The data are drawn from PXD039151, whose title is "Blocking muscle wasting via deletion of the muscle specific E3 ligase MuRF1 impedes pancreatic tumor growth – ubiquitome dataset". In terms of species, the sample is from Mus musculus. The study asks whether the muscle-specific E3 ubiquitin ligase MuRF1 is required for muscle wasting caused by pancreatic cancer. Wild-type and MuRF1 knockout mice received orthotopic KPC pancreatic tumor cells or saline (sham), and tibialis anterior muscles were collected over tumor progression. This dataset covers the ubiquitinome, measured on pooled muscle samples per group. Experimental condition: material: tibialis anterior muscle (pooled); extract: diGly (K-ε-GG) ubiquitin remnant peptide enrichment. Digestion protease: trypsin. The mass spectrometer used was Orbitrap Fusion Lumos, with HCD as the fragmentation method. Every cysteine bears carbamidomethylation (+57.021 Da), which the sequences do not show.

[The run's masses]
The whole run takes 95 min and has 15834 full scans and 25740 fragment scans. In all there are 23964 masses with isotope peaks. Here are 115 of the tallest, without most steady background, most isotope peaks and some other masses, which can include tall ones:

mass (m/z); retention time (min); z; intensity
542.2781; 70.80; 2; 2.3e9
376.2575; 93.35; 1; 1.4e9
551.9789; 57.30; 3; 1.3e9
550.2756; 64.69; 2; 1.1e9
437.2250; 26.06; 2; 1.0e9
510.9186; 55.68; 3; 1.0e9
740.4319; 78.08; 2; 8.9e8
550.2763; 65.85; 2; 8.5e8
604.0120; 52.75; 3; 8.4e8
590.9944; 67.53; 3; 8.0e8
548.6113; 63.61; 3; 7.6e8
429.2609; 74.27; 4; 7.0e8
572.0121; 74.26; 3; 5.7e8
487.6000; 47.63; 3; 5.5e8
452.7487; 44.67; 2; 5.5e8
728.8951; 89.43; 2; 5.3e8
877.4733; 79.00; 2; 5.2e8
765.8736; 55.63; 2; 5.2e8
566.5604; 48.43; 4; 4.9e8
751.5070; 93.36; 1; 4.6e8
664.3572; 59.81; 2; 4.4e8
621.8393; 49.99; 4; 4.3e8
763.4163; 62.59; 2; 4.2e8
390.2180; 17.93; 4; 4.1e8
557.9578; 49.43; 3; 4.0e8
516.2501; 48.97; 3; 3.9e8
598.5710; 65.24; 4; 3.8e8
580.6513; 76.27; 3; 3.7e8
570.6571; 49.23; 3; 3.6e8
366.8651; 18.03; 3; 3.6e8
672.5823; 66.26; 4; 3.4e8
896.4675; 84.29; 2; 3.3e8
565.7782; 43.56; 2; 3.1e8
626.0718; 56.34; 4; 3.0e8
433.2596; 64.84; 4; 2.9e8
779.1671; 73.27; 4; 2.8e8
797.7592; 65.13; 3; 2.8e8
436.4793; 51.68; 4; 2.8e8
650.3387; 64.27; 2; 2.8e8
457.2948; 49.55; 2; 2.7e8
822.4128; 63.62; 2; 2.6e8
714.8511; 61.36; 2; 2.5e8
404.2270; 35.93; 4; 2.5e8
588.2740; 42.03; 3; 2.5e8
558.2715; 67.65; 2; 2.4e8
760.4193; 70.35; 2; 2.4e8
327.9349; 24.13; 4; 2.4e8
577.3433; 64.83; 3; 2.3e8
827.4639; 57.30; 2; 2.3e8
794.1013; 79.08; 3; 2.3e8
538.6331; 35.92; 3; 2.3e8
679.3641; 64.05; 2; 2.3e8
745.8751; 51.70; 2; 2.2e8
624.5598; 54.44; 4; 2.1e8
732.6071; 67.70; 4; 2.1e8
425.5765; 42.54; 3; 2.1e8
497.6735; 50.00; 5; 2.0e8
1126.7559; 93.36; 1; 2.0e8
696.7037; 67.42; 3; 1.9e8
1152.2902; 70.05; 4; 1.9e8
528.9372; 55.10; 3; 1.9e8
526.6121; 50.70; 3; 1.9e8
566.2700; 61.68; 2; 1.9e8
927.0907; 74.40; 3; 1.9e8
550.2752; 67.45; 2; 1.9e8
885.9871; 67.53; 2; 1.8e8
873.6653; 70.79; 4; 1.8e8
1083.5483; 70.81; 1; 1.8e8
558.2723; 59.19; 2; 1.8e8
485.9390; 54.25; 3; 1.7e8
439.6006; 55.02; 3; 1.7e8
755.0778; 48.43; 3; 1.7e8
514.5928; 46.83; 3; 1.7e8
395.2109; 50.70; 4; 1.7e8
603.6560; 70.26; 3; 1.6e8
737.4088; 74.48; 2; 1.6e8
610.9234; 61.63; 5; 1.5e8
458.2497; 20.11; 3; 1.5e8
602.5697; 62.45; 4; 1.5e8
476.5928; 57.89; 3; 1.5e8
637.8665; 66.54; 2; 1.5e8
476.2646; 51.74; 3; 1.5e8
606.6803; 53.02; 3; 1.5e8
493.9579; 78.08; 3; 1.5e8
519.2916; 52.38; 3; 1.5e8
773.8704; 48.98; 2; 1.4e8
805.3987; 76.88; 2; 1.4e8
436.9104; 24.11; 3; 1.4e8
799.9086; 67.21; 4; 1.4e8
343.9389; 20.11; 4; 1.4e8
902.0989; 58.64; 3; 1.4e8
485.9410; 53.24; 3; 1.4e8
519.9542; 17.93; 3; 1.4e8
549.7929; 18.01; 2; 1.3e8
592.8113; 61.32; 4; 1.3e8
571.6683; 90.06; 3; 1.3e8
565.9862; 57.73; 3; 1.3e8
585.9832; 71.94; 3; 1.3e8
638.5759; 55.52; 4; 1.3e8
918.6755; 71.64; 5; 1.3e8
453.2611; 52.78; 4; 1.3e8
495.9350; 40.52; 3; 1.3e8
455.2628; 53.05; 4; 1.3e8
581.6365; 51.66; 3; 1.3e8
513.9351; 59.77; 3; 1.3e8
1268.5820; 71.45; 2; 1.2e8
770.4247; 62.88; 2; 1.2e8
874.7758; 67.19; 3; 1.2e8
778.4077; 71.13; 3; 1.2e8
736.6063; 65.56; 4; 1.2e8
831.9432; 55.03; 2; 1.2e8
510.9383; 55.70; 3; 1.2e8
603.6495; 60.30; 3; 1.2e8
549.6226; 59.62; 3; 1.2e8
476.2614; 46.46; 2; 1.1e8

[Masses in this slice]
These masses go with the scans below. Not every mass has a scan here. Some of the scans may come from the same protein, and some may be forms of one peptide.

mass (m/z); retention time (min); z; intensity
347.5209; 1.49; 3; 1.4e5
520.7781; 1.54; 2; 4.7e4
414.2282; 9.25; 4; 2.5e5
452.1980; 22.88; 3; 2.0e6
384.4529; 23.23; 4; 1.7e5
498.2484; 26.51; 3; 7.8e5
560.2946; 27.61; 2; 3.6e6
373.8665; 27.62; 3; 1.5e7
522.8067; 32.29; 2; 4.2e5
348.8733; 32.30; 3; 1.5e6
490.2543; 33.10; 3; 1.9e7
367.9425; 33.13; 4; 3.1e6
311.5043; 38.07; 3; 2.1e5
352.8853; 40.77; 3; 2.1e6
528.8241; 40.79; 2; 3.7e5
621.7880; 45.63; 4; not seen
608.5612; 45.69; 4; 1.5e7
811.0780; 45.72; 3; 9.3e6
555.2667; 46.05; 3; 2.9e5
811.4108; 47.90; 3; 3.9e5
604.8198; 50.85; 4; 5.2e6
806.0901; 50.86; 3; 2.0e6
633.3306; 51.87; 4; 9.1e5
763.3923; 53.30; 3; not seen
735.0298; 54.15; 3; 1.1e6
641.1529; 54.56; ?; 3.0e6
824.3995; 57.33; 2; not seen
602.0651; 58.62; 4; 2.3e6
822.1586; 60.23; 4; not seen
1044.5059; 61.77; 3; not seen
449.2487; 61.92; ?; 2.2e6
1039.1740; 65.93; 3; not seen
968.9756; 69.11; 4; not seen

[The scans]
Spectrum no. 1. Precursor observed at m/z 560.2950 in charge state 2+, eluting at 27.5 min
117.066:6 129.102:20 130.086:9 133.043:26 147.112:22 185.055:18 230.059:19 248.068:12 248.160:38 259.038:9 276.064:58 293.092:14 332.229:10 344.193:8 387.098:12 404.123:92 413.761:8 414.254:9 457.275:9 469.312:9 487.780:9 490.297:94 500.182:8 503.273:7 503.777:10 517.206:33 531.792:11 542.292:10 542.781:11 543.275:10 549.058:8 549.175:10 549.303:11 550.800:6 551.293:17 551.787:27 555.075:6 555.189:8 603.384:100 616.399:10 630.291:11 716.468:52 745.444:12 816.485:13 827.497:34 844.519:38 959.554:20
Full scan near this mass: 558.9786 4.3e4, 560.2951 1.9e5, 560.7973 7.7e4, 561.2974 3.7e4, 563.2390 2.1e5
Fragment matches:
129.102	y1-H2O
130.086	y1-NH3
133.043	a1
147.112	y1
248.068	a2
248.160	y2
276.064	b2
344.193	internal-K[+114.0429]T
387.098	b3-NH3
404.123	b3
413.761	y6-H2O²⁺
414.254	y6-NH3²⁺
457.275	internal-IK[+114.0429]T
469.312	internal-LIK[+114.0429]
490.297	y3
500.182	b4-NH3
517.206	b4
551.293	precursor-H2O²⁺
551.787	precursor-NH3²⁺
603.384	y4
630.291	b5
716.468	y5
827.497	y6-NH3
844.519	y6
959.554	y7
Leading candidate: CDQLIK[+114.0429]TK (near certain, 99%)

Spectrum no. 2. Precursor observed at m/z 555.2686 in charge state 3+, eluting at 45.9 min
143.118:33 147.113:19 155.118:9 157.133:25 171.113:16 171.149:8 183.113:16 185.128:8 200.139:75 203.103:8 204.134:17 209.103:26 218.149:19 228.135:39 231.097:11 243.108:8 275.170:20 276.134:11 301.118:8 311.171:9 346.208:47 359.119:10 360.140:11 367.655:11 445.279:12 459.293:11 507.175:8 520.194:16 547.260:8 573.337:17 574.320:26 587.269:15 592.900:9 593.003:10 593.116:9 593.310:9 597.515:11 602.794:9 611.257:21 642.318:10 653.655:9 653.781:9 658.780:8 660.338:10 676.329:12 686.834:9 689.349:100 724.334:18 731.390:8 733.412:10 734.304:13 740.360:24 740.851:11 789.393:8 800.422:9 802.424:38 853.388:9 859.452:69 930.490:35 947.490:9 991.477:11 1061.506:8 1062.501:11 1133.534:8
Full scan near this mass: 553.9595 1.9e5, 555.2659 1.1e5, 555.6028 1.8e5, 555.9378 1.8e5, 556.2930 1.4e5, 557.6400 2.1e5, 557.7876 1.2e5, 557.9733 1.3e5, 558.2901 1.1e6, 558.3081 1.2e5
Fragment matches:
143.118	internal-GL-CO
147.113	y1
157.133	internal-IA-CO
171.113	internal-GL
185.128	internal-IA
200.139	a2
203.103	internal-TE-CO
218.149	y2
228.135	b2
231.097	internal-TE
311.171	b3-H2O
359.119	internal-DEN
360.140	internal-TEE
445.279	y4
507.175	internal-TEEM[+15.9949]
574.320	y5
587.269	b5
689.349	y6
734.304	b6
802.424	y7
859.452	y8
930.490	y9
Leading candidate: NLTEEM[+15.9949]AGLDENIAK (near certain, 99%)

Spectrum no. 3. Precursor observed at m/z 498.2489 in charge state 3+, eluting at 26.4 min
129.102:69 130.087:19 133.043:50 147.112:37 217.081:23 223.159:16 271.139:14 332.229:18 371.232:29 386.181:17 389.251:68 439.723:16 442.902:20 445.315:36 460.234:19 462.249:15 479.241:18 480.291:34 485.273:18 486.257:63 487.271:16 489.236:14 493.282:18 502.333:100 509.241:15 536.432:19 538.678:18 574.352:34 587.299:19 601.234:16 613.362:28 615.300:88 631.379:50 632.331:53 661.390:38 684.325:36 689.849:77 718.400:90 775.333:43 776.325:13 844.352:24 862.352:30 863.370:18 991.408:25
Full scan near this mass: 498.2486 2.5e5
Fragment matches:
129.102	y1-H2O
130.087	y1-NH3
133.043	imm. C(cam)
147.112	y1
217.081	internal-SE
371.232	b3
389.251	y2
439.723	y6²⁺
485.273	internal-ELK[+114.0429]
486.257	b4
502.333	y3
613.362	y4-H2O
615.300	b5
631.379	y4
718.400	y5
775.333	b6
844.352	b7-H2O
862.352	b7
991.408	b8
Leading candidate: KLEDECSELK[+114.0429]K (near certain, 99%)

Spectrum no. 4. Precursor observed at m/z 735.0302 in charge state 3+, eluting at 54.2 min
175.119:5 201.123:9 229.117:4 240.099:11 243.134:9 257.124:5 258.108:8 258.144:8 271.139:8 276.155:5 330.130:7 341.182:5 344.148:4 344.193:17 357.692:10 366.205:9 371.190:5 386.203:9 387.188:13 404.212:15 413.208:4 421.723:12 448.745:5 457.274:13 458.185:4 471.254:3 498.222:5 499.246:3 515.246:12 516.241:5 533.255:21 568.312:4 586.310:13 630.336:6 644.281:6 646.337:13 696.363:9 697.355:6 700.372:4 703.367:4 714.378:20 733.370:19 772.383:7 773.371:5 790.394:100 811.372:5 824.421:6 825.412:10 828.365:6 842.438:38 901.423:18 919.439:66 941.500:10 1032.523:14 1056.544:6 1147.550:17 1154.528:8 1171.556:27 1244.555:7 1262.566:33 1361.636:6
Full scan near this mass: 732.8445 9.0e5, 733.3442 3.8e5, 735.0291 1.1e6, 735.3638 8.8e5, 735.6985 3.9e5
Fragment matches:
201.123	internal-SL
229.117	internal-DL
240.099	internal-EQ-H2O
243.134	internal-LE
257.124	internal-QQ
258.108	internal-EQ
258.144	y2-H2O
276.155	y2
330.130	internal-VDD
344.193	b2
357.692	b5²⁺
371.190	internal-LEQ
386.203	y3-H2O
387.188	y3-NH3
404.212	y3
413.208	b6-NH3²⁺
421.723	b6²⁺
457.274	b3
458.185	internal-QVDD
471.254	b7²⁺
515.246	y4-H2O
533.255	y4
568.312	b4-H2O
586.310	b4
646.337	y5
696.363	b5-H2O
697.355	b5-NH3
714.378	b5
733.370	y6
772.383	y7-H2O
773.371	y7-NH3
790.394	y7
824.421	b6-H2O
825.412	b6-NH3
842.438	b6
901.423	y8-H2O
919.439	y8
941.500	b7
1032.523	y9
1056.544	b8
1147.550	y10
1154.528	b9-NH3
1171.556	b9
1244.555	y11-H2O
1262.566	y11
1361.636	y12
Leading candidate: TK[+114.0429]LEQQVDDLEGSLEQEK (near certain, 99%)

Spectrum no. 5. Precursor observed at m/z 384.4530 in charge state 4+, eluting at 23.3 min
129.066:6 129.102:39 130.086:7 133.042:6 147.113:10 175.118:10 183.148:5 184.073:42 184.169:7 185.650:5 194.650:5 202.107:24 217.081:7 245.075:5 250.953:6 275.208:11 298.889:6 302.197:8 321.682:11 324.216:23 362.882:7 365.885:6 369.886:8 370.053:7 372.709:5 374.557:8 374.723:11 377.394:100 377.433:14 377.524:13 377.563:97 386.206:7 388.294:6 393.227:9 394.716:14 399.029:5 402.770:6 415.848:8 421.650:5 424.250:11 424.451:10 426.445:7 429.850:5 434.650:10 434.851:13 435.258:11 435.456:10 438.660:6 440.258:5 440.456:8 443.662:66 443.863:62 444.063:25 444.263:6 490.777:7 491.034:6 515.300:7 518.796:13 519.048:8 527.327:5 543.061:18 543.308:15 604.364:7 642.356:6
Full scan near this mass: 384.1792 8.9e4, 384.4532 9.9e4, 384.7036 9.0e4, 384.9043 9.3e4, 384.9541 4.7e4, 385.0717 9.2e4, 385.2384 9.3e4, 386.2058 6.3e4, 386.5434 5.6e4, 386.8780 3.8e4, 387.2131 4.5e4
Fragment matches:
129.102	y1-H2O
130.086	y1-NH3
133.042	imm. C(cam)
147.113	y1
194.650	y3²⁺
275.208	y2
321.682	b5²⁺
386.206	b6²⁺
388.294	y3
527.327	b4
604.364	y5
642.356	b5
Leading candidate: RKLEDECSELKK (very likely, 90%)

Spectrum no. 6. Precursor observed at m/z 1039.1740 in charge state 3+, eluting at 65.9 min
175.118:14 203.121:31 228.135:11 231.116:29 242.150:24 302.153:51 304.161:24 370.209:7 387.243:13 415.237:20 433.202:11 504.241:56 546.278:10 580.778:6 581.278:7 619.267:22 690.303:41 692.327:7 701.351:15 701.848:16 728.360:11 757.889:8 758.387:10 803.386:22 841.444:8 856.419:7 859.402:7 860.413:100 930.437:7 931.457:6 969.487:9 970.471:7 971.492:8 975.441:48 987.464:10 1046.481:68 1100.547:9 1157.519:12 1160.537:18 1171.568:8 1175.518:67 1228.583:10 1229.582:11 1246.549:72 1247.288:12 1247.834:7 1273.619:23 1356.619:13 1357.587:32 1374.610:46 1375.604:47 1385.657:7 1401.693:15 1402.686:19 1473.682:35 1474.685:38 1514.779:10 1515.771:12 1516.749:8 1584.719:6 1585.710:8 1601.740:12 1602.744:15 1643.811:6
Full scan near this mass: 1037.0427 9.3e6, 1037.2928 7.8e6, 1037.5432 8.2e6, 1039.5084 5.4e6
Fragment matches:
175.118	y1
203.121	a2
228.135	internal-QV
231.116	b2
242.150	internal-LQ
302.153	b3
304.161	y2
370.209	internal-QLQ
387.243	a4
415.237	b4
433.202	y3
504.241	y4
546.278	b5
580.778	b10²⁺
581.278	b10²⁺ isotope
619.267	y5
690.303	y6
701.351	b12²⁺
701.848	b12²⁺ isotope
757.889	b13²⁺
758.387	b13²⁺ isotope
803.386	b7
860.413	y8
931.457	b8
969.487	y18-H2O²⁺
975.441	y9
1046.481	y10
1157.519	y11-H2O
1160.537	b10
1175.518	y11
1246.549	y12
1273.619	b11
1356.619	y13-H2O
1357.587	y13-NH3
1374.610	y13
1375.604	y13 isotope
1401.693	b12
1402.686	b12 isotope
1473.682	y14
1474.685	y14 isotope
1514.779	b13
1515.771	b13 isotope
1584.719	y15-NH3
1585.710	y15-NH3 isotope
1601.740	y15
1602.744	y15 isotope
Leading candidate: MVALMQEKNDLQLQVQAEADGLADAEER (near certain, 99%)

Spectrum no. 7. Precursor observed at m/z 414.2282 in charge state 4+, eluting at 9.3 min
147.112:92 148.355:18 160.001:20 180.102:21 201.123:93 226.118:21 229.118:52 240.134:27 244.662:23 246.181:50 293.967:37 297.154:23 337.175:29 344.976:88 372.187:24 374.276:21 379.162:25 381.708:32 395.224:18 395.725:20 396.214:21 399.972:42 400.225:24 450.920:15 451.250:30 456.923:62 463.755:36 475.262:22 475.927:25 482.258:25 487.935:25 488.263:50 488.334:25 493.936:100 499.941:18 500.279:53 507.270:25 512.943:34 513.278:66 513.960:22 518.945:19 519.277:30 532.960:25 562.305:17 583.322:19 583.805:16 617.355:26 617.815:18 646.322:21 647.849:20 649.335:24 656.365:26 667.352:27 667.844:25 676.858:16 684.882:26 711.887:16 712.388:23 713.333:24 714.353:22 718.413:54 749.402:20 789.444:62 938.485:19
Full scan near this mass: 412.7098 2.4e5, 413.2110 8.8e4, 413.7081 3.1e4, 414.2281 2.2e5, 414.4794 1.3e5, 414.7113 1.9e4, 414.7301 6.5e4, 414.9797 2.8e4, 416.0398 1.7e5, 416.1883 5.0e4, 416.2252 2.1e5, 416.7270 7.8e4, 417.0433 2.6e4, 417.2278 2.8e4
Fragment matches:
147.112	y1
201.123	a2
229.118	b2
244.662	y4²⁺
246.181	y2
372.187	internal-ENK
374.276	y3
395.224	y7²⁺
463.755	y8²⁺
475.927	y11³⁺
500.279	internal-KEK[+114.0429]
518.945	y12³⁺
519.277	b8²⁺
617.355	y5
649.335	y10²⁺
718.413	y6
789.444	y7
Leading candidate: VEKEK[+114.0429]HATENKVK (likely, 75%); alternatively VEK[+114.0429]EKHATENKVK (long shot, 25%)
The site of the modification is ambiguous.

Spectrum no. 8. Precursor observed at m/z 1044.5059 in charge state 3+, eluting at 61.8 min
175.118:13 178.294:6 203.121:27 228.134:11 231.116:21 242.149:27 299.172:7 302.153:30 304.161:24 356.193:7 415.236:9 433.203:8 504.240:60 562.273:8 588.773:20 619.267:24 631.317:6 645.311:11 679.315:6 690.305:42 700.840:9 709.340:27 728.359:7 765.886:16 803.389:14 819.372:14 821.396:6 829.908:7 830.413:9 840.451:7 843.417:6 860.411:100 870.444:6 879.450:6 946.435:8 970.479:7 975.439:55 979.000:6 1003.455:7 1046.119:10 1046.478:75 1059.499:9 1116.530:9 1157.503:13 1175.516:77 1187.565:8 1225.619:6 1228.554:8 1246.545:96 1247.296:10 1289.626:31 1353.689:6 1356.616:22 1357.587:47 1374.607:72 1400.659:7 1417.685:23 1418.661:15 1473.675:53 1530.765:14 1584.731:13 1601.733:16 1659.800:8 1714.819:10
Against scan 6, the neutral mass is about 16.00 Da heavier. The peaks in common include scan 6's y8, y9, y10, y11, y12, y13, y14 and y15. Shifted by that mass, divided by the ion's charge: scan 6's b5 to 562.273, b7 to 819.372, b10²⁺ to 588.773, b11 to 1289.626, b12 to 1417.685.
Fragment matches:
175.118	y1
203.121	a2
228.134	internal-QV
231.116	b2
242.149	internal-LQ
299.172	internal-VQA
302.153	b3
304.161	y2
356.193	internal-QVQ
415.236	b4
433.203	y3
504.240	y4
562.273	b5
588.773	b10²⁺
619.267	y5
645.311	b11²⁺
690.305	y6
709.340	b12²⁺
765.886	b13²⁺
803.389	y7
819.372	b7
821.396	b14-NH3²⁺
829.908	b14²⁺
830.413	b14²⁺ isotope
860.411	y8
870.444	b15-H2O²⁺
879.450	b15²⁺
970.479	b17-NH3²⁺
975.439	y9
979.000	b17²⁺
1046.478	y10
1157.503	y11-H2O
1175.516	y11
1225.619	b11-CH4SO
1228.554	y12-H2O
1246.545	y12
1289.626	b11
1353.689	b12-CH4SO
1356.616	y13-H2O
1357.587	y13-NH3
1374.607	y13
1400.659	b12-NH3
1417.685	b12
1473.675	y14
1530.765	b13
1601.733	y15
1714.819	y16
Leading candidate: MVALM[+15.9949]QEKNDLQLQVQAEADGLADAEER (near certain, 99%)

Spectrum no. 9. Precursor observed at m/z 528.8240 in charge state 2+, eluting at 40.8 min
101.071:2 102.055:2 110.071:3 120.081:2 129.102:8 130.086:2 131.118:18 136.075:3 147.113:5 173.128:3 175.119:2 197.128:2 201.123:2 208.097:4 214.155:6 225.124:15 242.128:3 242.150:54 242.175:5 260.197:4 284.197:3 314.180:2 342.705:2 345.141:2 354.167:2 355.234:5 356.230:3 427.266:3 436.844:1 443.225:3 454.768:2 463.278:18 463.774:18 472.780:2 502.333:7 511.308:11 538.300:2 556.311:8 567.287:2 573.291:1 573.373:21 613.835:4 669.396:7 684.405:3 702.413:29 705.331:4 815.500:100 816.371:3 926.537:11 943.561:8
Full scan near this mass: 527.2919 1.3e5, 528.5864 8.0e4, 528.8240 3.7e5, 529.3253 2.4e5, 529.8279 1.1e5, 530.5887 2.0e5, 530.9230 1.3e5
Fragment matches:
101.071	imm. Q
102.055	imm. E
129.102	y1-H2O
130.086	y1-NH3
147.113	y1
214.155	a2
225.124	b2-NH3
242.150	b2
260.197	y2
314.180	internal-AK[+114.0429]
342.705	y5-H2O²⁺
355.234	b3
356.230	internal-K[+114.0429]I
427.266	internal-AK[+114.0429]I
443.225	internal-EAK[+114.0429]
463.278	y7-H2O²⁺
463.774	y7-NH3²⁺
502.333	y3
556.311	internal-LEAK[+114.0429]
573.373	y4
684.405	y5-H2O
702.413	y5
815.500	y6
926.537	y7-NH3
943.561	y7
Leading candidate: IQLEAK[+114.0429]IK (near certain, 99%)

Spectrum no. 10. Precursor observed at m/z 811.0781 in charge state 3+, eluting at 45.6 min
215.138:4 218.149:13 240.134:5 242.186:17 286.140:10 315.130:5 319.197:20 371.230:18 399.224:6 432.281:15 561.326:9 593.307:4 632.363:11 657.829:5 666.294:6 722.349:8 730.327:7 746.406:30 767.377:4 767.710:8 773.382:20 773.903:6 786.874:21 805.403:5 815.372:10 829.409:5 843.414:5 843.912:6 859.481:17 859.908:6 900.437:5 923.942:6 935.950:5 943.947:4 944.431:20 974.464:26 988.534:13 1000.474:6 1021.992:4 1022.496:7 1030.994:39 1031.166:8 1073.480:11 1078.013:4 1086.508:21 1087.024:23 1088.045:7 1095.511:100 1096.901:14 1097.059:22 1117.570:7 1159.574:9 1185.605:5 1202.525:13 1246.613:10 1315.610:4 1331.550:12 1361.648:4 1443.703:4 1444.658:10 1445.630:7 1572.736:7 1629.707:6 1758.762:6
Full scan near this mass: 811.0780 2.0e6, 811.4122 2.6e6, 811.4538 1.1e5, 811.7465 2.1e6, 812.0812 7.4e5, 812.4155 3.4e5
Fragment matches:
215.138	internal-LT
218.149	y2
242.186	b2
315.130	internal-NAE
319.197	y3
371.230	b3
432.281	y4
561.326	y5
593.307	b10²⁺
632.363	y6
657.829	b11²⁺
722.349	b12²⁺
746.406	y7
773.382	y20³⁺
786.874	b13²⁺
805.403	precursor-NH3³⁺
843.414	b14²⁺
843.912	b14²⁺ isotope
859.481	y8
900.437	b15²⁺
923.942	y16²⁺
935.950	b16²⁺
974.464	y17²⁺
988.534	y9
1000.474	b17²⁺
1021.992	y18-H2O²⁺
1022.496	y18-NH3²⁺
1030.994	y18²⁺
1086.508	y19-H2O²⁺
1087.024	y19-NH3²⁺
1095.511	y19²⁺
1117.570	y10
1159.574	y20²⁺
1185.605	b10
1246.613	y11
1361.648	y12
1443.703	b12
1572.736	b13
Leading candidate: IKELTERAEDEEEINAELTAK (near certain, 99%)

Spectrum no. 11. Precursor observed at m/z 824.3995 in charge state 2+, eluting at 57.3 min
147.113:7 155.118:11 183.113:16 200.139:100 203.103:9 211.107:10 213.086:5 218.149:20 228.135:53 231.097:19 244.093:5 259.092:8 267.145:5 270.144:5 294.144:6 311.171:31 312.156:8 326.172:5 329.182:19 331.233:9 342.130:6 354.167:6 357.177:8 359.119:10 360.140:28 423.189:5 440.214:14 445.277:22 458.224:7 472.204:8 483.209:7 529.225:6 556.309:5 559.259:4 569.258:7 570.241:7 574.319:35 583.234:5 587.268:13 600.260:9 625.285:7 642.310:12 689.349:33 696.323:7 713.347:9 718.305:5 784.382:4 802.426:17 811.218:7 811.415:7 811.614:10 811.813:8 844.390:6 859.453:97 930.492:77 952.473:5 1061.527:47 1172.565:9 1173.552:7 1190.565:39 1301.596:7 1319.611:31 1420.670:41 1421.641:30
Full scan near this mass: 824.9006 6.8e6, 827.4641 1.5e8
Relative to scan 2, the neutral mass is about 16.00 Da lighter. The peaks in common include scan 2's y1, y2, y4, y5, y6, y7, y8 and y9. Shifted by that mass: scan 2's b6 to 718.305.
Fragment matches:
147.113	y1
200.139	a2
203.103	internal-TE-CO
211.107	b2-NH3
213.086	internal-TE-H2O
218.149	y2
228.135	b2
231.097	internal-TE
244.093	internal-EN
259.092	internal-EE
311.171	b3-H2O
312.156	b3-NH3
329.182	b3
331.233	y3
342.130	internal-TEE-H2O
357.177	internal-ENI
359.119	internal-DEN
360.140	internal-TEE
440.214	b4-H2O
445.277	y4
458.224	b4
472.204	internal-LDEN
556.309	y5-H2O
569.258	b5-H2O
570.241	b5-NH3
574.319	y5
587.268	b5
689.349	y6
718.305	b6
802.426	y7
859.453	y8
930.492	y9
1061.527	y10
1172.565	y11-H2O
1173.552	y11-NH3
1190.565	y11
1301.596	y12-H2O
1319.611	y12
1420.670	y13
Leading candidate: NLTEEMAGLDENIAK (near certain, 99%)

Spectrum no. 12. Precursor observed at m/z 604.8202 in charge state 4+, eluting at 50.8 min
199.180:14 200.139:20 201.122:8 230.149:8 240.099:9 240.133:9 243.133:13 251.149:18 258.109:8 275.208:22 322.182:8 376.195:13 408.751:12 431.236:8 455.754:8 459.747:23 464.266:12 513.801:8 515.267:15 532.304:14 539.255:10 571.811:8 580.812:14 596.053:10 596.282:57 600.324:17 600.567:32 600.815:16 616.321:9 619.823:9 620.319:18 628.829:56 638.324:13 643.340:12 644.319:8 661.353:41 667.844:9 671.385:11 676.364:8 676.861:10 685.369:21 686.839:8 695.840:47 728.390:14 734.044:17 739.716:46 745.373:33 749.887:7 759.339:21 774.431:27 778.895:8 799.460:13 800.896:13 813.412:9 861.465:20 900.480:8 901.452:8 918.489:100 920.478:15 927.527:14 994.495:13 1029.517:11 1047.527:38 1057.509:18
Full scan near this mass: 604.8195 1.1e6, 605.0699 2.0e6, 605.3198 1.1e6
Fragment matches:
200.139	b2
201.122	internal-SL
230.149	internal-KT
240.099	internal-EQ-H2O
243.133	internal-LE
258.109	internal-EQ
275.208	y2
431.236	y7²⁺
455.754	b8-NH3²⁺
459.747	y8²⁺
464.266	b8²⁺
513.801	b9²⁺
515.267	y9-H2O²⁺
532.304	y4
571.811	y10-H2O²⁺
580.812	y10²⁺
600.324	precursor-H2O⁴⁺
600.567	precursor-NH3⁴⁺
600.815	precursor-NH3⁴⁺ isotope
619.823	b11-H2O²⁺
620.319	b11-NH3²⁺
628.829	b11²⁺
638.324	y11²⁺
643.340	y5-H2O
644.319	y5-NH3
661.353	y5
676.364	b12-H2O²⁺
676.861	b12-NH3²⁺
685.369	b12²⁺
686.839	y12-H2O²⁺
695.840	y12²⁺
739.716	y19³⁺
745.373	y13²⁺
749.887	b13²⁺
774.431	y6
799.460	b7
800.896	y14-NH3²⁺
813.412	b15-NH3²⁺
861.465	y7
900.480	y8-H2O
901.452	y8-NH3
918.489	y8
927.527	b8
994.495	y17²⁺
1029.517	y9-H2O
1047.527	y9
Leading candidate: AKTKLEQQVDDLEGSLEQEKK (near certain, 99%)

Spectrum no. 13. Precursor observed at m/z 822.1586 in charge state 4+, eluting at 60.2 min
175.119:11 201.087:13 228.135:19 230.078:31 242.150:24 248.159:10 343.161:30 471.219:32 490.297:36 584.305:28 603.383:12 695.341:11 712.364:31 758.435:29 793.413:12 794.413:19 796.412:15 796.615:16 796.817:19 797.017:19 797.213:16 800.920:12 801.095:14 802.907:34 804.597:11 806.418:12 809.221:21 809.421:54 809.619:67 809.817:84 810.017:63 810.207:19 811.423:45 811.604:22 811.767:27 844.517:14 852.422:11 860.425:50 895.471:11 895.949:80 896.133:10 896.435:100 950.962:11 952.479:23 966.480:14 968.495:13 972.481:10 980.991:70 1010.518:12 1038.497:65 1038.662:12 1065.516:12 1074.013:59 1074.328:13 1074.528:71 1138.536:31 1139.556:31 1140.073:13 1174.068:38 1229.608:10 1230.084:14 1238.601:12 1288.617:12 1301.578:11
Relative to scan 1, the neutral mass is about 2166.03 Da heavier. The peaks in common include scan 1's y2, y3, y4 and y6.
Fragment matches:
201.087	internal-AE
228.135	internal-QV
230.078	b2
242.150	internal-LQ
248.159	y2
343.161	b3
471.219	b4
490.297	y3
584.305	b5
603.383	y4
695.341	b6-NH3
712.364	b6
793.413	b7-H2O
794.413	b7-NH3
802.907	y12²⁺
811.423	b7
844.517	y6
860.425	y13²⁺
895.949	y14²⁺
952.479	y15²⁺
972.481	y16-NH3²⁺
980.991	y16²⁺
1010.518	b9
1038.497	y17²⁺
1065.516	y18-NH3²⁺
1074.013	y18²⁺
1138.536	y19²⁺
1139.556	b10
1174.068	y20²⁺
Leading candidate: NDLQLQVQAEADGLADAEERCDQLIK[+114.0429]TK (near certain, 99%)

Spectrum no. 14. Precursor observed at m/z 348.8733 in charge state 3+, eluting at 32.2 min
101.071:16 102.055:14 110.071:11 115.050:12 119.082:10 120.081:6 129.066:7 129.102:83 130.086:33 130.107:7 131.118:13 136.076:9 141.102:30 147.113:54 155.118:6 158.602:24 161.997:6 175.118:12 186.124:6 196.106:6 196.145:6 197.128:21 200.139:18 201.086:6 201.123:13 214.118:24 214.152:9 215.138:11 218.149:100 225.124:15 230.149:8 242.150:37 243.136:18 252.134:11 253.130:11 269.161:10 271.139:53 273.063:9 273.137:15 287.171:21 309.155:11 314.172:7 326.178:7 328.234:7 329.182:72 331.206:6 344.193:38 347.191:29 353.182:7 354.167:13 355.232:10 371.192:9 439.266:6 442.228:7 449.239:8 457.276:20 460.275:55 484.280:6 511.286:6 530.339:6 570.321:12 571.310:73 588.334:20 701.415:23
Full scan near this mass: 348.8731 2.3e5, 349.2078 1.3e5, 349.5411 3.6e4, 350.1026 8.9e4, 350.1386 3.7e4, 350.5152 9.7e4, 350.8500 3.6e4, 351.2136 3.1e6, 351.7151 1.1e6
Fragment matches:
101.071	imm. Q
102.055	imm. E
129.102	y1-H2O
130.086	y1-NH3
130.107	y1-H2O isotope
147.113	y1
200.139	y2-H2O
201.086	internal-EA
201.123	y2-NH3
218.149	y2
242.150	internal-IQ
314.172	internal-LEA
326.178	b2-H2O
329.182	y3-H2O
344.193	b2
347.191	y3
353.182	internal-QLE-H2O
355.232	internal-IQL
371.192	internal-QLE
439.266	b3-H2O
442.228	internal-QLEA
457.276	b3
460.275	y4
570.321	y5-H2O
571.310	y5-NH3
588.334	y5
701.415	y6
Leading candidate: TK[+114.0429]IQLEAK (near certain, 99%)

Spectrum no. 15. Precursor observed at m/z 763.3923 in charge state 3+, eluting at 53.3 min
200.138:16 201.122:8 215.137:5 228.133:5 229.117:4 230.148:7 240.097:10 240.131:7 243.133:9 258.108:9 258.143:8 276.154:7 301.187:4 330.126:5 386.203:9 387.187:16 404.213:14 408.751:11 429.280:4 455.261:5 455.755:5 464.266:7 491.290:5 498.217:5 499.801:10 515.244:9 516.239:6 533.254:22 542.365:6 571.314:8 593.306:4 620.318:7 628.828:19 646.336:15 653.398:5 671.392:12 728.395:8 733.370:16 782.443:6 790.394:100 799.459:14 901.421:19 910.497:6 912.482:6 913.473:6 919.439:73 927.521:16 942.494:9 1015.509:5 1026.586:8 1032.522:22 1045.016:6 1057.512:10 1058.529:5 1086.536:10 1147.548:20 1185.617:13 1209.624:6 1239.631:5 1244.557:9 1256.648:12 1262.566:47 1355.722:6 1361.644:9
Compared with scan 12, the neutral mass is about 128.10 Da lighter. Shared peaks include that scan's b2, b7, b8, b8²⁺ and b11²⁺. Moved by the same mass: that scan's y4 to 404.213 (y3 here), y5 to 533.254 (y4 here), y6 to 646.336 (y5 here), y7 to 733.370 (y6 here), y8 to 790.394 (y7 here).
Fragment matches:
200.138	b2
201.122	internal-SL
215.137	internal-LE-CO
228.133	internal-QV
229.117	internal-DL
230.148	internal-KT
240.097	internal-EQ-H2O
243.133	internal-LE
258.108	internal-EQ
258.143	y2-H2O
276.154	y2
301.187	b3
330.126	internal-VDD
386.203	y3-H2O
387.187	y3-NH3
404.213	y3
429.280	b4
455.261	b8-H2O²⁺
455.755	b8-NH3²⁺
464.266	b8²⁺
515.244	y4-H2O
533.254	y4
542.365	b5
571.314	b10²⁺
620.318	b11-NH3²⁺
628.828	b11²⁺
646.336	y5
653.398	b6-H2O
733.370	y6
782.443	b7-NH3
790.394	y7
799.459	b7
901.421	y8-H2O
910.497	b8-NH3
919.439	y8
927.521	b8
1015.509	y9-NH3
1026.586	b9
1032.522	y9
1045.016	y18²⁺
1147.548	y10
1239.631	b11-NH3
1244.557	y11-H2O
1256.648	b11
1262.566	y11
1361.644	y12
Leading candidate: AKTKLEQQVDDLEGSLEQEK (near certain, 99%)

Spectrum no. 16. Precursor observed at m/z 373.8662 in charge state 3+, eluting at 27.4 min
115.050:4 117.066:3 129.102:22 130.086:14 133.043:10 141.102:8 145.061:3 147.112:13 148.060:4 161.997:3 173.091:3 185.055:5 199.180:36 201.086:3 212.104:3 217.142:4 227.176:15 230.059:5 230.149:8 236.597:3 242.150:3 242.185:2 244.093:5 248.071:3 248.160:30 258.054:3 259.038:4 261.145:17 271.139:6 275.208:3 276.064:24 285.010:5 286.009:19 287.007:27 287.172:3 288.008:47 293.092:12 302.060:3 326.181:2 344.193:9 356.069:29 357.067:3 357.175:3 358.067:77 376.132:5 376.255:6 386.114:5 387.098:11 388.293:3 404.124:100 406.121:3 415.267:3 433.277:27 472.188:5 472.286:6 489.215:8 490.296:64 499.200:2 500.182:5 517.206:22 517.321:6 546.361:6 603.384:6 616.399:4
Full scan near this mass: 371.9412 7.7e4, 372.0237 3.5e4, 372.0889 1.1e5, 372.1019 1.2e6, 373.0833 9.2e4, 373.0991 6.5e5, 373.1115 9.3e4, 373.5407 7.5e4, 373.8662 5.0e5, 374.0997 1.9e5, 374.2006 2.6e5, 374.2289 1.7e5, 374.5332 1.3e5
Same neutral mass as scan 1, at another charge and at about the same time. Shared peaks include scan 1's b2, b3, b4, y1, y2, y3 and y4.
Fragment matches:
129.102	y1-H2O
130.086	y1-NH3
133.043	a1
147.112	y1
199.180	internal-LI-CO
227.176	internal-LI
230.149	y2-H2O
242.150	internal-QL
244.093	internal-DQ
248.071	a2
248.160	y2
258.054	b2-H2O
276.064	b2
326.181	internal-K[+114.0429]T-H2O
344.193	internal-K[+114.0429]T
357.175	internal-DQL
376.132	a3
386.114	b3-H2O
387.098	b3-NH3
404.124	b3
472.286	y3-H2O
489.215	a4
490.296	y3
499.200	b4-H2O
500.182	b4-NH3
517.206	b4
603.384	y4
Leading candidate: CDQLIK[+114.0429]TK (near certain, 99%)

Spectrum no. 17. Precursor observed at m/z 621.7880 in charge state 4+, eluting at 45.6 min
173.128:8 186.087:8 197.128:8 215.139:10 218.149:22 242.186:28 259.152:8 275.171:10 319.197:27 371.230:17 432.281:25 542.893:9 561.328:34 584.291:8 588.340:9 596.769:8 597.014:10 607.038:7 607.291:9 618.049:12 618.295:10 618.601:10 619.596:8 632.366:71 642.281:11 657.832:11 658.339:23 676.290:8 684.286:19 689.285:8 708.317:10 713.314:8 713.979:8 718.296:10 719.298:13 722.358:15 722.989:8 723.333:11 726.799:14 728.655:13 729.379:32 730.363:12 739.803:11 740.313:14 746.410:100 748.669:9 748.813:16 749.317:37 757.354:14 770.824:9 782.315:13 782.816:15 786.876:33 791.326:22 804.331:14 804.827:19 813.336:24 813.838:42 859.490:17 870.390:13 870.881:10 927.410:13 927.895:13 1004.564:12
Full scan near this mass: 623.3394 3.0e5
Compared with scan 10, the neutral mass is about 52.91 Da heavier. Recurring here: scan 10's b3, y2, y3, y4, y5, y6, y7 and y8. Shifted by that mass, divided by the ion's charge: that scan's b11²⁺ to 684.286, b12²⁺ to 748.813, b13²⁺ to 813.336.
Fragment matches:
186.087	internal-NA
197.128	internal-LT-H2O
215.139	internal-LT
218.149	y2
242.186	b2
319.197	y3
371.230	b3
432.281	y4
561.328	y5
632.366	y6
684.286	b11²⁺
729.379	y7-NH3
739.803	b12-H2O²⁺
746.410	y7
748.813	b12²⁺
749.317	b6-H2O
804.331	b13-H2O²⁺
804.827	b13-NH3²⁺
813.336	b13²⁺
813.838	b13²⁺ isotope
859.490	y8
Leading candidate: IKELTERAEDEEEINAELTAK and an iron(III) ion in place of three protons (+52.911 Da), position not fixed by the fragments (very likely, 90%)

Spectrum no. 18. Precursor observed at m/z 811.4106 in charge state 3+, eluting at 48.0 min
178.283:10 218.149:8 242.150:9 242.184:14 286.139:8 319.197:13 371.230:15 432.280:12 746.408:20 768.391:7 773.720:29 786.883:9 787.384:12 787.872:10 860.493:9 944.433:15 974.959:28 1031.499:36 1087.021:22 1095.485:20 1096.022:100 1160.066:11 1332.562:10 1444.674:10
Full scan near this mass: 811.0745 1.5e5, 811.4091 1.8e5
Fragment matches: no assignments
Leading candidate: unknown

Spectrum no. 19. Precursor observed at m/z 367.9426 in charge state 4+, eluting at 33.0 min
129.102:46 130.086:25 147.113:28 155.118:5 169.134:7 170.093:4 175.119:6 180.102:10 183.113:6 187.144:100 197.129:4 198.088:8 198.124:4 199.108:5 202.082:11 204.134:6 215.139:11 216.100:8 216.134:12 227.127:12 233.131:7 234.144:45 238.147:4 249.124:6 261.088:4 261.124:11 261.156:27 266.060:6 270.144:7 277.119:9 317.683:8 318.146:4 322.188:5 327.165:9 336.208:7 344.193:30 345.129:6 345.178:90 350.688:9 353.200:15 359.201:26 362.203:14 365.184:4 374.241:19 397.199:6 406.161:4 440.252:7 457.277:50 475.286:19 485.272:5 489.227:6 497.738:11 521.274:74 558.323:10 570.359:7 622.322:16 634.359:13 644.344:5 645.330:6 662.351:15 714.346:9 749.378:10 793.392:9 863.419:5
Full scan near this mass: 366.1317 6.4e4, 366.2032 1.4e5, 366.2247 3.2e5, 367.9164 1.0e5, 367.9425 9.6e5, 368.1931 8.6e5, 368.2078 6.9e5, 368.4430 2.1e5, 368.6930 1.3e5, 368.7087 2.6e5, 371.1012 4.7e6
Fragment matches:
129.102	b2²⁺
130.086	y1-NH3
147.113	y1
198.088	internal-QS-H2O
202.082	internal-SN
216.100	internal-QS
216.134	y2-H2O
234.144	y2
238.147	y4²⁺
249.124	internal-EF-CO
261.088	internal-EM
277.119	internal-EF
344.193	y3-H2O
345.178	y3-NH3
362.203	y3
397.199	b6²⁺
406.161	internal-EFE
457.277	y4-H2O
475.286	y4
489.227	b8-NH3²⁺
497.738	b8²⁺
644.344	b5-H2O
645.330	b5-NH3
662.351	b5
793.392	b6
Leading candidate: KKEFEMSNLQSK (near certain, 99%)
Likely interfering peptide: TIM[+15.9949]IGGK/2 at m/z 368.21, with y2 204.134, b2 215.139, y3 261.156, y4 374.241, y5 521.274, y6 634.359

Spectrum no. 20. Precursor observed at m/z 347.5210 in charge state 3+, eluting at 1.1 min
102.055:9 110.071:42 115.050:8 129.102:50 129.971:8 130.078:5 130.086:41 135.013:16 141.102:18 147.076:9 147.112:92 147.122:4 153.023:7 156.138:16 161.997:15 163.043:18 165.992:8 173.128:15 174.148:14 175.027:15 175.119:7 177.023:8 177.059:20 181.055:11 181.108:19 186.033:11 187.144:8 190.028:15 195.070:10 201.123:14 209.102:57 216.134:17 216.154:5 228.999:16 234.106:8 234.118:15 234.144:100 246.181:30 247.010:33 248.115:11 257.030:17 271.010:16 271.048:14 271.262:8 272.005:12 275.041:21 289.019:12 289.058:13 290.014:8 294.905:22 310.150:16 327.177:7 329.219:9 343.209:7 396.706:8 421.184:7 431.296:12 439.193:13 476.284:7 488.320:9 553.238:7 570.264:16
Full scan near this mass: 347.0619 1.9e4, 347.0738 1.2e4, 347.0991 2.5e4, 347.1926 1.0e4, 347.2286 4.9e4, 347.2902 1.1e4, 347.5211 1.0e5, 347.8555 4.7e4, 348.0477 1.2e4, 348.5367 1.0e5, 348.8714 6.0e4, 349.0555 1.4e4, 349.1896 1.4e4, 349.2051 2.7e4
Fragment matches:
102.055	imm. E
110.071	imm. H
129.102	y1-H2O
130.086	y1-NH3
147.112	y1
181.108	a2
209.102	b2
246.181	y2
310.150	b3
421.184	b4-H2O
439.193	b4
488.320	y3
553.238	b5
Leading candidate: HATENK[+114.0429]VK (near certain, 99%)

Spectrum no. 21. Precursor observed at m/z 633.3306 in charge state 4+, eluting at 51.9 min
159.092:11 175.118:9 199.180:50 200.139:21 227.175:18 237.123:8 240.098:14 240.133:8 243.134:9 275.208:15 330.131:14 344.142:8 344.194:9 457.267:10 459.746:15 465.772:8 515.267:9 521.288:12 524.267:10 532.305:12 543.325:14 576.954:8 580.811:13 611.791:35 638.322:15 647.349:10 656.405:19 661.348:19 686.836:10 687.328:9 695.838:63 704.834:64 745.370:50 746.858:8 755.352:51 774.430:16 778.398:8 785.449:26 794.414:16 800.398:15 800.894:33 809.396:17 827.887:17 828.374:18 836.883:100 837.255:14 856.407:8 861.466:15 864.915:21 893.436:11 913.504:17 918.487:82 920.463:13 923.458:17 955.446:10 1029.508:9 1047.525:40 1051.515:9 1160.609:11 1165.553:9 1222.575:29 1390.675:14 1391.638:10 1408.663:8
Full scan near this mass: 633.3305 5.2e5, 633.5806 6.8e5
Relative to scan 12, the neutral mass is about 114.04 Da heavier. The peaks in common include that scan's y7, y8, y8²⁺, y9, y10²⁺, y11²⁺, y12²⁺ and y13²⁺. Shifted by that mass, divided by the ion's charge: that scan's b7 to 913.504, b8²⁺ to 521.288.
Fragment matches:
200.139	b2
243.134	internal-LE
275.208	y2
330.131	internal-VDD
344.142	internal-DDL
344.194	internal-TK[+114.0429]
459.746	y8²⁺
515.267	y9-H2O²⁺
521.288	b8²⁺
524.267	y9²⁺
532.305	y4
543.325	b4
580.811	y10²⁺
638.322	y11²⁺
656.405	b5
661.348	y5
686.836	y12-H2O²⁺
687.328	y12-NH3²⁺
695.838	y12²⁺
745.370	y13²⁺
774.430	y6
785.449	b6
800.398	y14-H2O²⁺
800.894	y14-NH3²⁺
809.396	y14²⁺
861.466	y7
864.915	y15-NH3²⁺
913.504	b7
918.487	y8
1029.508	y9-H2O
1047.525	y9
1160.609	y10
1390.675	y12
Leading candidate: AKTK[+114.0429]LEQQVDDLEGSLEQEKK (very likely, 95%)

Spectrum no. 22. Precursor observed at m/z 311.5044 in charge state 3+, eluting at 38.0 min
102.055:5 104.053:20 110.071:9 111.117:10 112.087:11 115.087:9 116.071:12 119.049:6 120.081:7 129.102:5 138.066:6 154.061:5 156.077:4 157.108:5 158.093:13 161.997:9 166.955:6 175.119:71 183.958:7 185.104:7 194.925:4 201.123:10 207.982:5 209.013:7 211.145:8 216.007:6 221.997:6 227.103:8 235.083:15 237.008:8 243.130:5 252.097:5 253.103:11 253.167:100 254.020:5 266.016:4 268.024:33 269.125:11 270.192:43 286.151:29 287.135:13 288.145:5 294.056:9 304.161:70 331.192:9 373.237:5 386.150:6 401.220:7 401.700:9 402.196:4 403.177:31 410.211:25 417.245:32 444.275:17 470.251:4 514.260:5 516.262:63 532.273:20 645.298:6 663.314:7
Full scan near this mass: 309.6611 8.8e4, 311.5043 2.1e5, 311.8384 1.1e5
Fragment matches:
102.055	imm. E
104.053	imm. M
112.087	imm. R-NH3
157.108	y1-H2O
158.093	y1-NH3
175.119	y1
201.123	b3²⁺
253.167	b2-NH3
270.192	b2
286.151	y2-H2O
287.135	y2-NH3
304.161	y2
373.237	a3
401.700	y6-NH3²⁺
403.177	internal-RMD
410.211	y6²⁺
417.245	y3
514.260	y4-H2O
516.262	b4
532.273	y4
645.298	y5-H2O
663.314	y5
Leading candidate: LRMDLER (toss-up, 50%); alternatively IRMDLER (toss-up, 50%)
I/L variants: identical fragment masses.

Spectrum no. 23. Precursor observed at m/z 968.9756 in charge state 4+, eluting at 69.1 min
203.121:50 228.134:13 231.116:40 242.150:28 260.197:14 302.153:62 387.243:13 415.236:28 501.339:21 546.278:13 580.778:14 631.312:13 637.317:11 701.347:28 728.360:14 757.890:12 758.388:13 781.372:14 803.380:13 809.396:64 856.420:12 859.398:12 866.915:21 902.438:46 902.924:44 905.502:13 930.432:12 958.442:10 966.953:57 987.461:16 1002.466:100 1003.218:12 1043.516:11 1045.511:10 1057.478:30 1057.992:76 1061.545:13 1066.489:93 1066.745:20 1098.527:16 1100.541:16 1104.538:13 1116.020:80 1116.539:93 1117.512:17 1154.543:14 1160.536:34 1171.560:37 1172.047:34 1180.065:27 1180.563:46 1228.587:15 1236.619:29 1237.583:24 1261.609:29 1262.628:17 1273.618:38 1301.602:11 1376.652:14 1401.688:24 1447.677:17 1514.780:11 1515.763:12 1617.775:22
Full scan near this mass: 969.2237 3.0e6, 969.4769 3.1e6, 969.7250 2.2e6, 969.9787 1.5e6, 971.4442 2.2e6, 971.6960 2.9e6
Compared with scan 6, the neutral mass is about 757.37 Da heavier. The peaks in common include scan 6's b7, b10, b10²⁺, b11, b12, b12²⁺, b13 and b13²⁺. Moved by the same mass: that scan's y2 to 1061.545 (y8 here), y4 to 1261.609 (y10 here), y5 to 1376.652 (y11 here), y6 to 1447.677 (y12 here), y8 to 1617.775 (y14 here).
Fragment matches:
203.121	a2
228.134	internal-QV
231.116	b2
242.150	internal-LQ
260.197	y2
302.153	b3
387.243	a4
415.236	b4
501.339	y4
546.278	b5
580.778	b10²⁺
631.312	y10²⁺
637.317	b11²⁺
701.347	b12²⁺
757.890	b13²⁺
758.388	y6-H2O
803.380	b7
809.396	y14²⁺
866.915	y15²⁺
902.438	y16²⁺
958.442	y17-NH3²⁺
966.953	y17²⁺
1002.466	y18²⁺
1043.516	y8-H2O
1045.511	b9
1057.478	y19-H2O²⁺
1057.992	y19-NH3²⁺
1061.545	y8
1066.489	y19²⁺
1116.020	y20²⁺
1160.536	b10
1171.560	y21-NH3²⁺
1180.065	y21²⁺
1180.563	y21²⁺ isotope
1236.619	y22²⁺
1261.609	y10
1273.618	b11
1376.652	y11
1401.688	b12
1447.677	y12
1514.780	b13
1617.775	y14
Leading candidate: MVALMQEKNDLQLQVQAEADGLADAEERCDQLIK (near certain, 99%)

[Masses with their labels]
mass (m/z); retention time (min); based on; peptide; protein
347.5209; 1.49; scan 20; HATENK[+114.0429]VK; Myh4 (or a close relative)
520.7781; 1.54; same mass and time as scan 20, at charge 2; HATENK[+114.0429]VK; Myh4 (or a close relative)
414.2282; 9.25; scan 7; VEKEK[+114.0429]HATENKVK (site uncertain); Myh4 (or a close relative)
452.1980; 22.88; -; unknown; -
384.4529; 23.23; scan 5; RKLEDECSELKK; Myh4 (or a close relative)
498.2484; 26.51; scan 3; KLEDECSELK[+114.0429]K; Myh4 (or a close relative)
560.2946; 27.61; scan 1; CDQLIK[+114.0429]TK; Myh4 (or a close relative)
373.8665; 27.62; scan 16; CDQLIK[+114.0429]TK; Myh4 (or a close relative)
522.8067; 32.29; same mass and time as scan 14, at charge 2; TK[+114.0429]IQLEAK; Myh4 (or a close relative)
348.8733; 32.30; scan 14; TK[+114.0429]IQLEAK; Myh4 (or a close relative)
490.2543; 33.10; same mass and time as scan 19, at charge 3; KKEFEMSNLQSK; Myh4 (or a close relative)
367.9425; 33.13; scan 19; KKEFEMSNLQSK; Myh4 (or a close relative)
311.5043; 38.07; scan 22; LRMDLER (I or L uncertain); Myh4 (or a close relative)
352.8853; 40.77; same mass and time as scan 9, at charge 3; IQLEAK[+114.0429]IK; Myh4 (or a close relative)
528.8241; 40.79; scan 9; IQLEAK[+114.0429]IK; Myh4 (or a close relative)
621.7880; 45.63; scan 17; IKELTERAEDEEEINAELTAK with an iron(III) ion in place of three protons (+52.911 Da) (unlocalised); Myh4
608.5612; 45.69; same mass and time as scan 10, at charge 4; IKELTERAEDEEEINAELTAK; Myh4
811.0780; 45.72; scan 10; IKELTERAEDEEEINAELTAK; Myh4
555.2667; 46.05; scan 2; NLTEEM[+15.9949]AGLDENIAK; Myh4 (or a close relative)
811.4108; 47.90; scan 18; unknown; -
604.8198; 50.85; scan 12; AKTKLEQQVDDLEGSLEQEKK; Myh4 (or a close relative)
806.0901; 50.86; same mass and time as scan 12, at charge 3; AKTKLEQQVDDLEGSLEQEKK; Myh4 (or a close relative)
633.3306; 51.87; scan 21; AKTK[+114.0429]LEQQVDDLEGSLEQEKK; Myh4 (or a close relative)
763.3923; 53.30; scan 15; AKTKLEQQVDDLEGSLEQEK; Myh4 (or a close relative)
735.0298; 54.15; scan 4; TK[+114.0429]LEQQVDDLEGSLEQEK; Myh4 (or a close relative)
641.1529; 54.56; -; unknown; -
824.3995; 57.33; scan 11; NLTEEMAGLDENIAK; Myh4 (or a close relative)
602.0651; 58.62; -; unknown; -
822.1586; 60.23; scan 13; NDLQLQVQAEADGLADAEERCDQLIK[+114.0429]TK; Myh4
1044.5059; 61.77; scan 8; MVALM[+15.9949]QEKNDLQLQVQAEADGLADAEER; Myh4
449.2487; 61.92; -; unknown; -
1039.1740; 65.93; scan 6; MVALMQEKNDLQLQVQAEADGLADAEER; Myh4
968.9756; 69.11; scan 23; MVALMQEKNDLQLQVQAEADGLADAEERCDQLIK; Myh4

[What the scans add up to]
- Scans 1, 2, 3, 4, 5, 6, 7, 8, 9, 10, 11, 12, 13, 14, 15, 16, 17, 19, 20, 21, 22 and 23: 17 peptides of Myosin-4 (Myh4, Q5SX39). These scans cover residues 881-943, 945-956, 968-995, 1027-1054 and 1086-1097 of its 1939 residues. 13 of the peptides could also come from a close relative.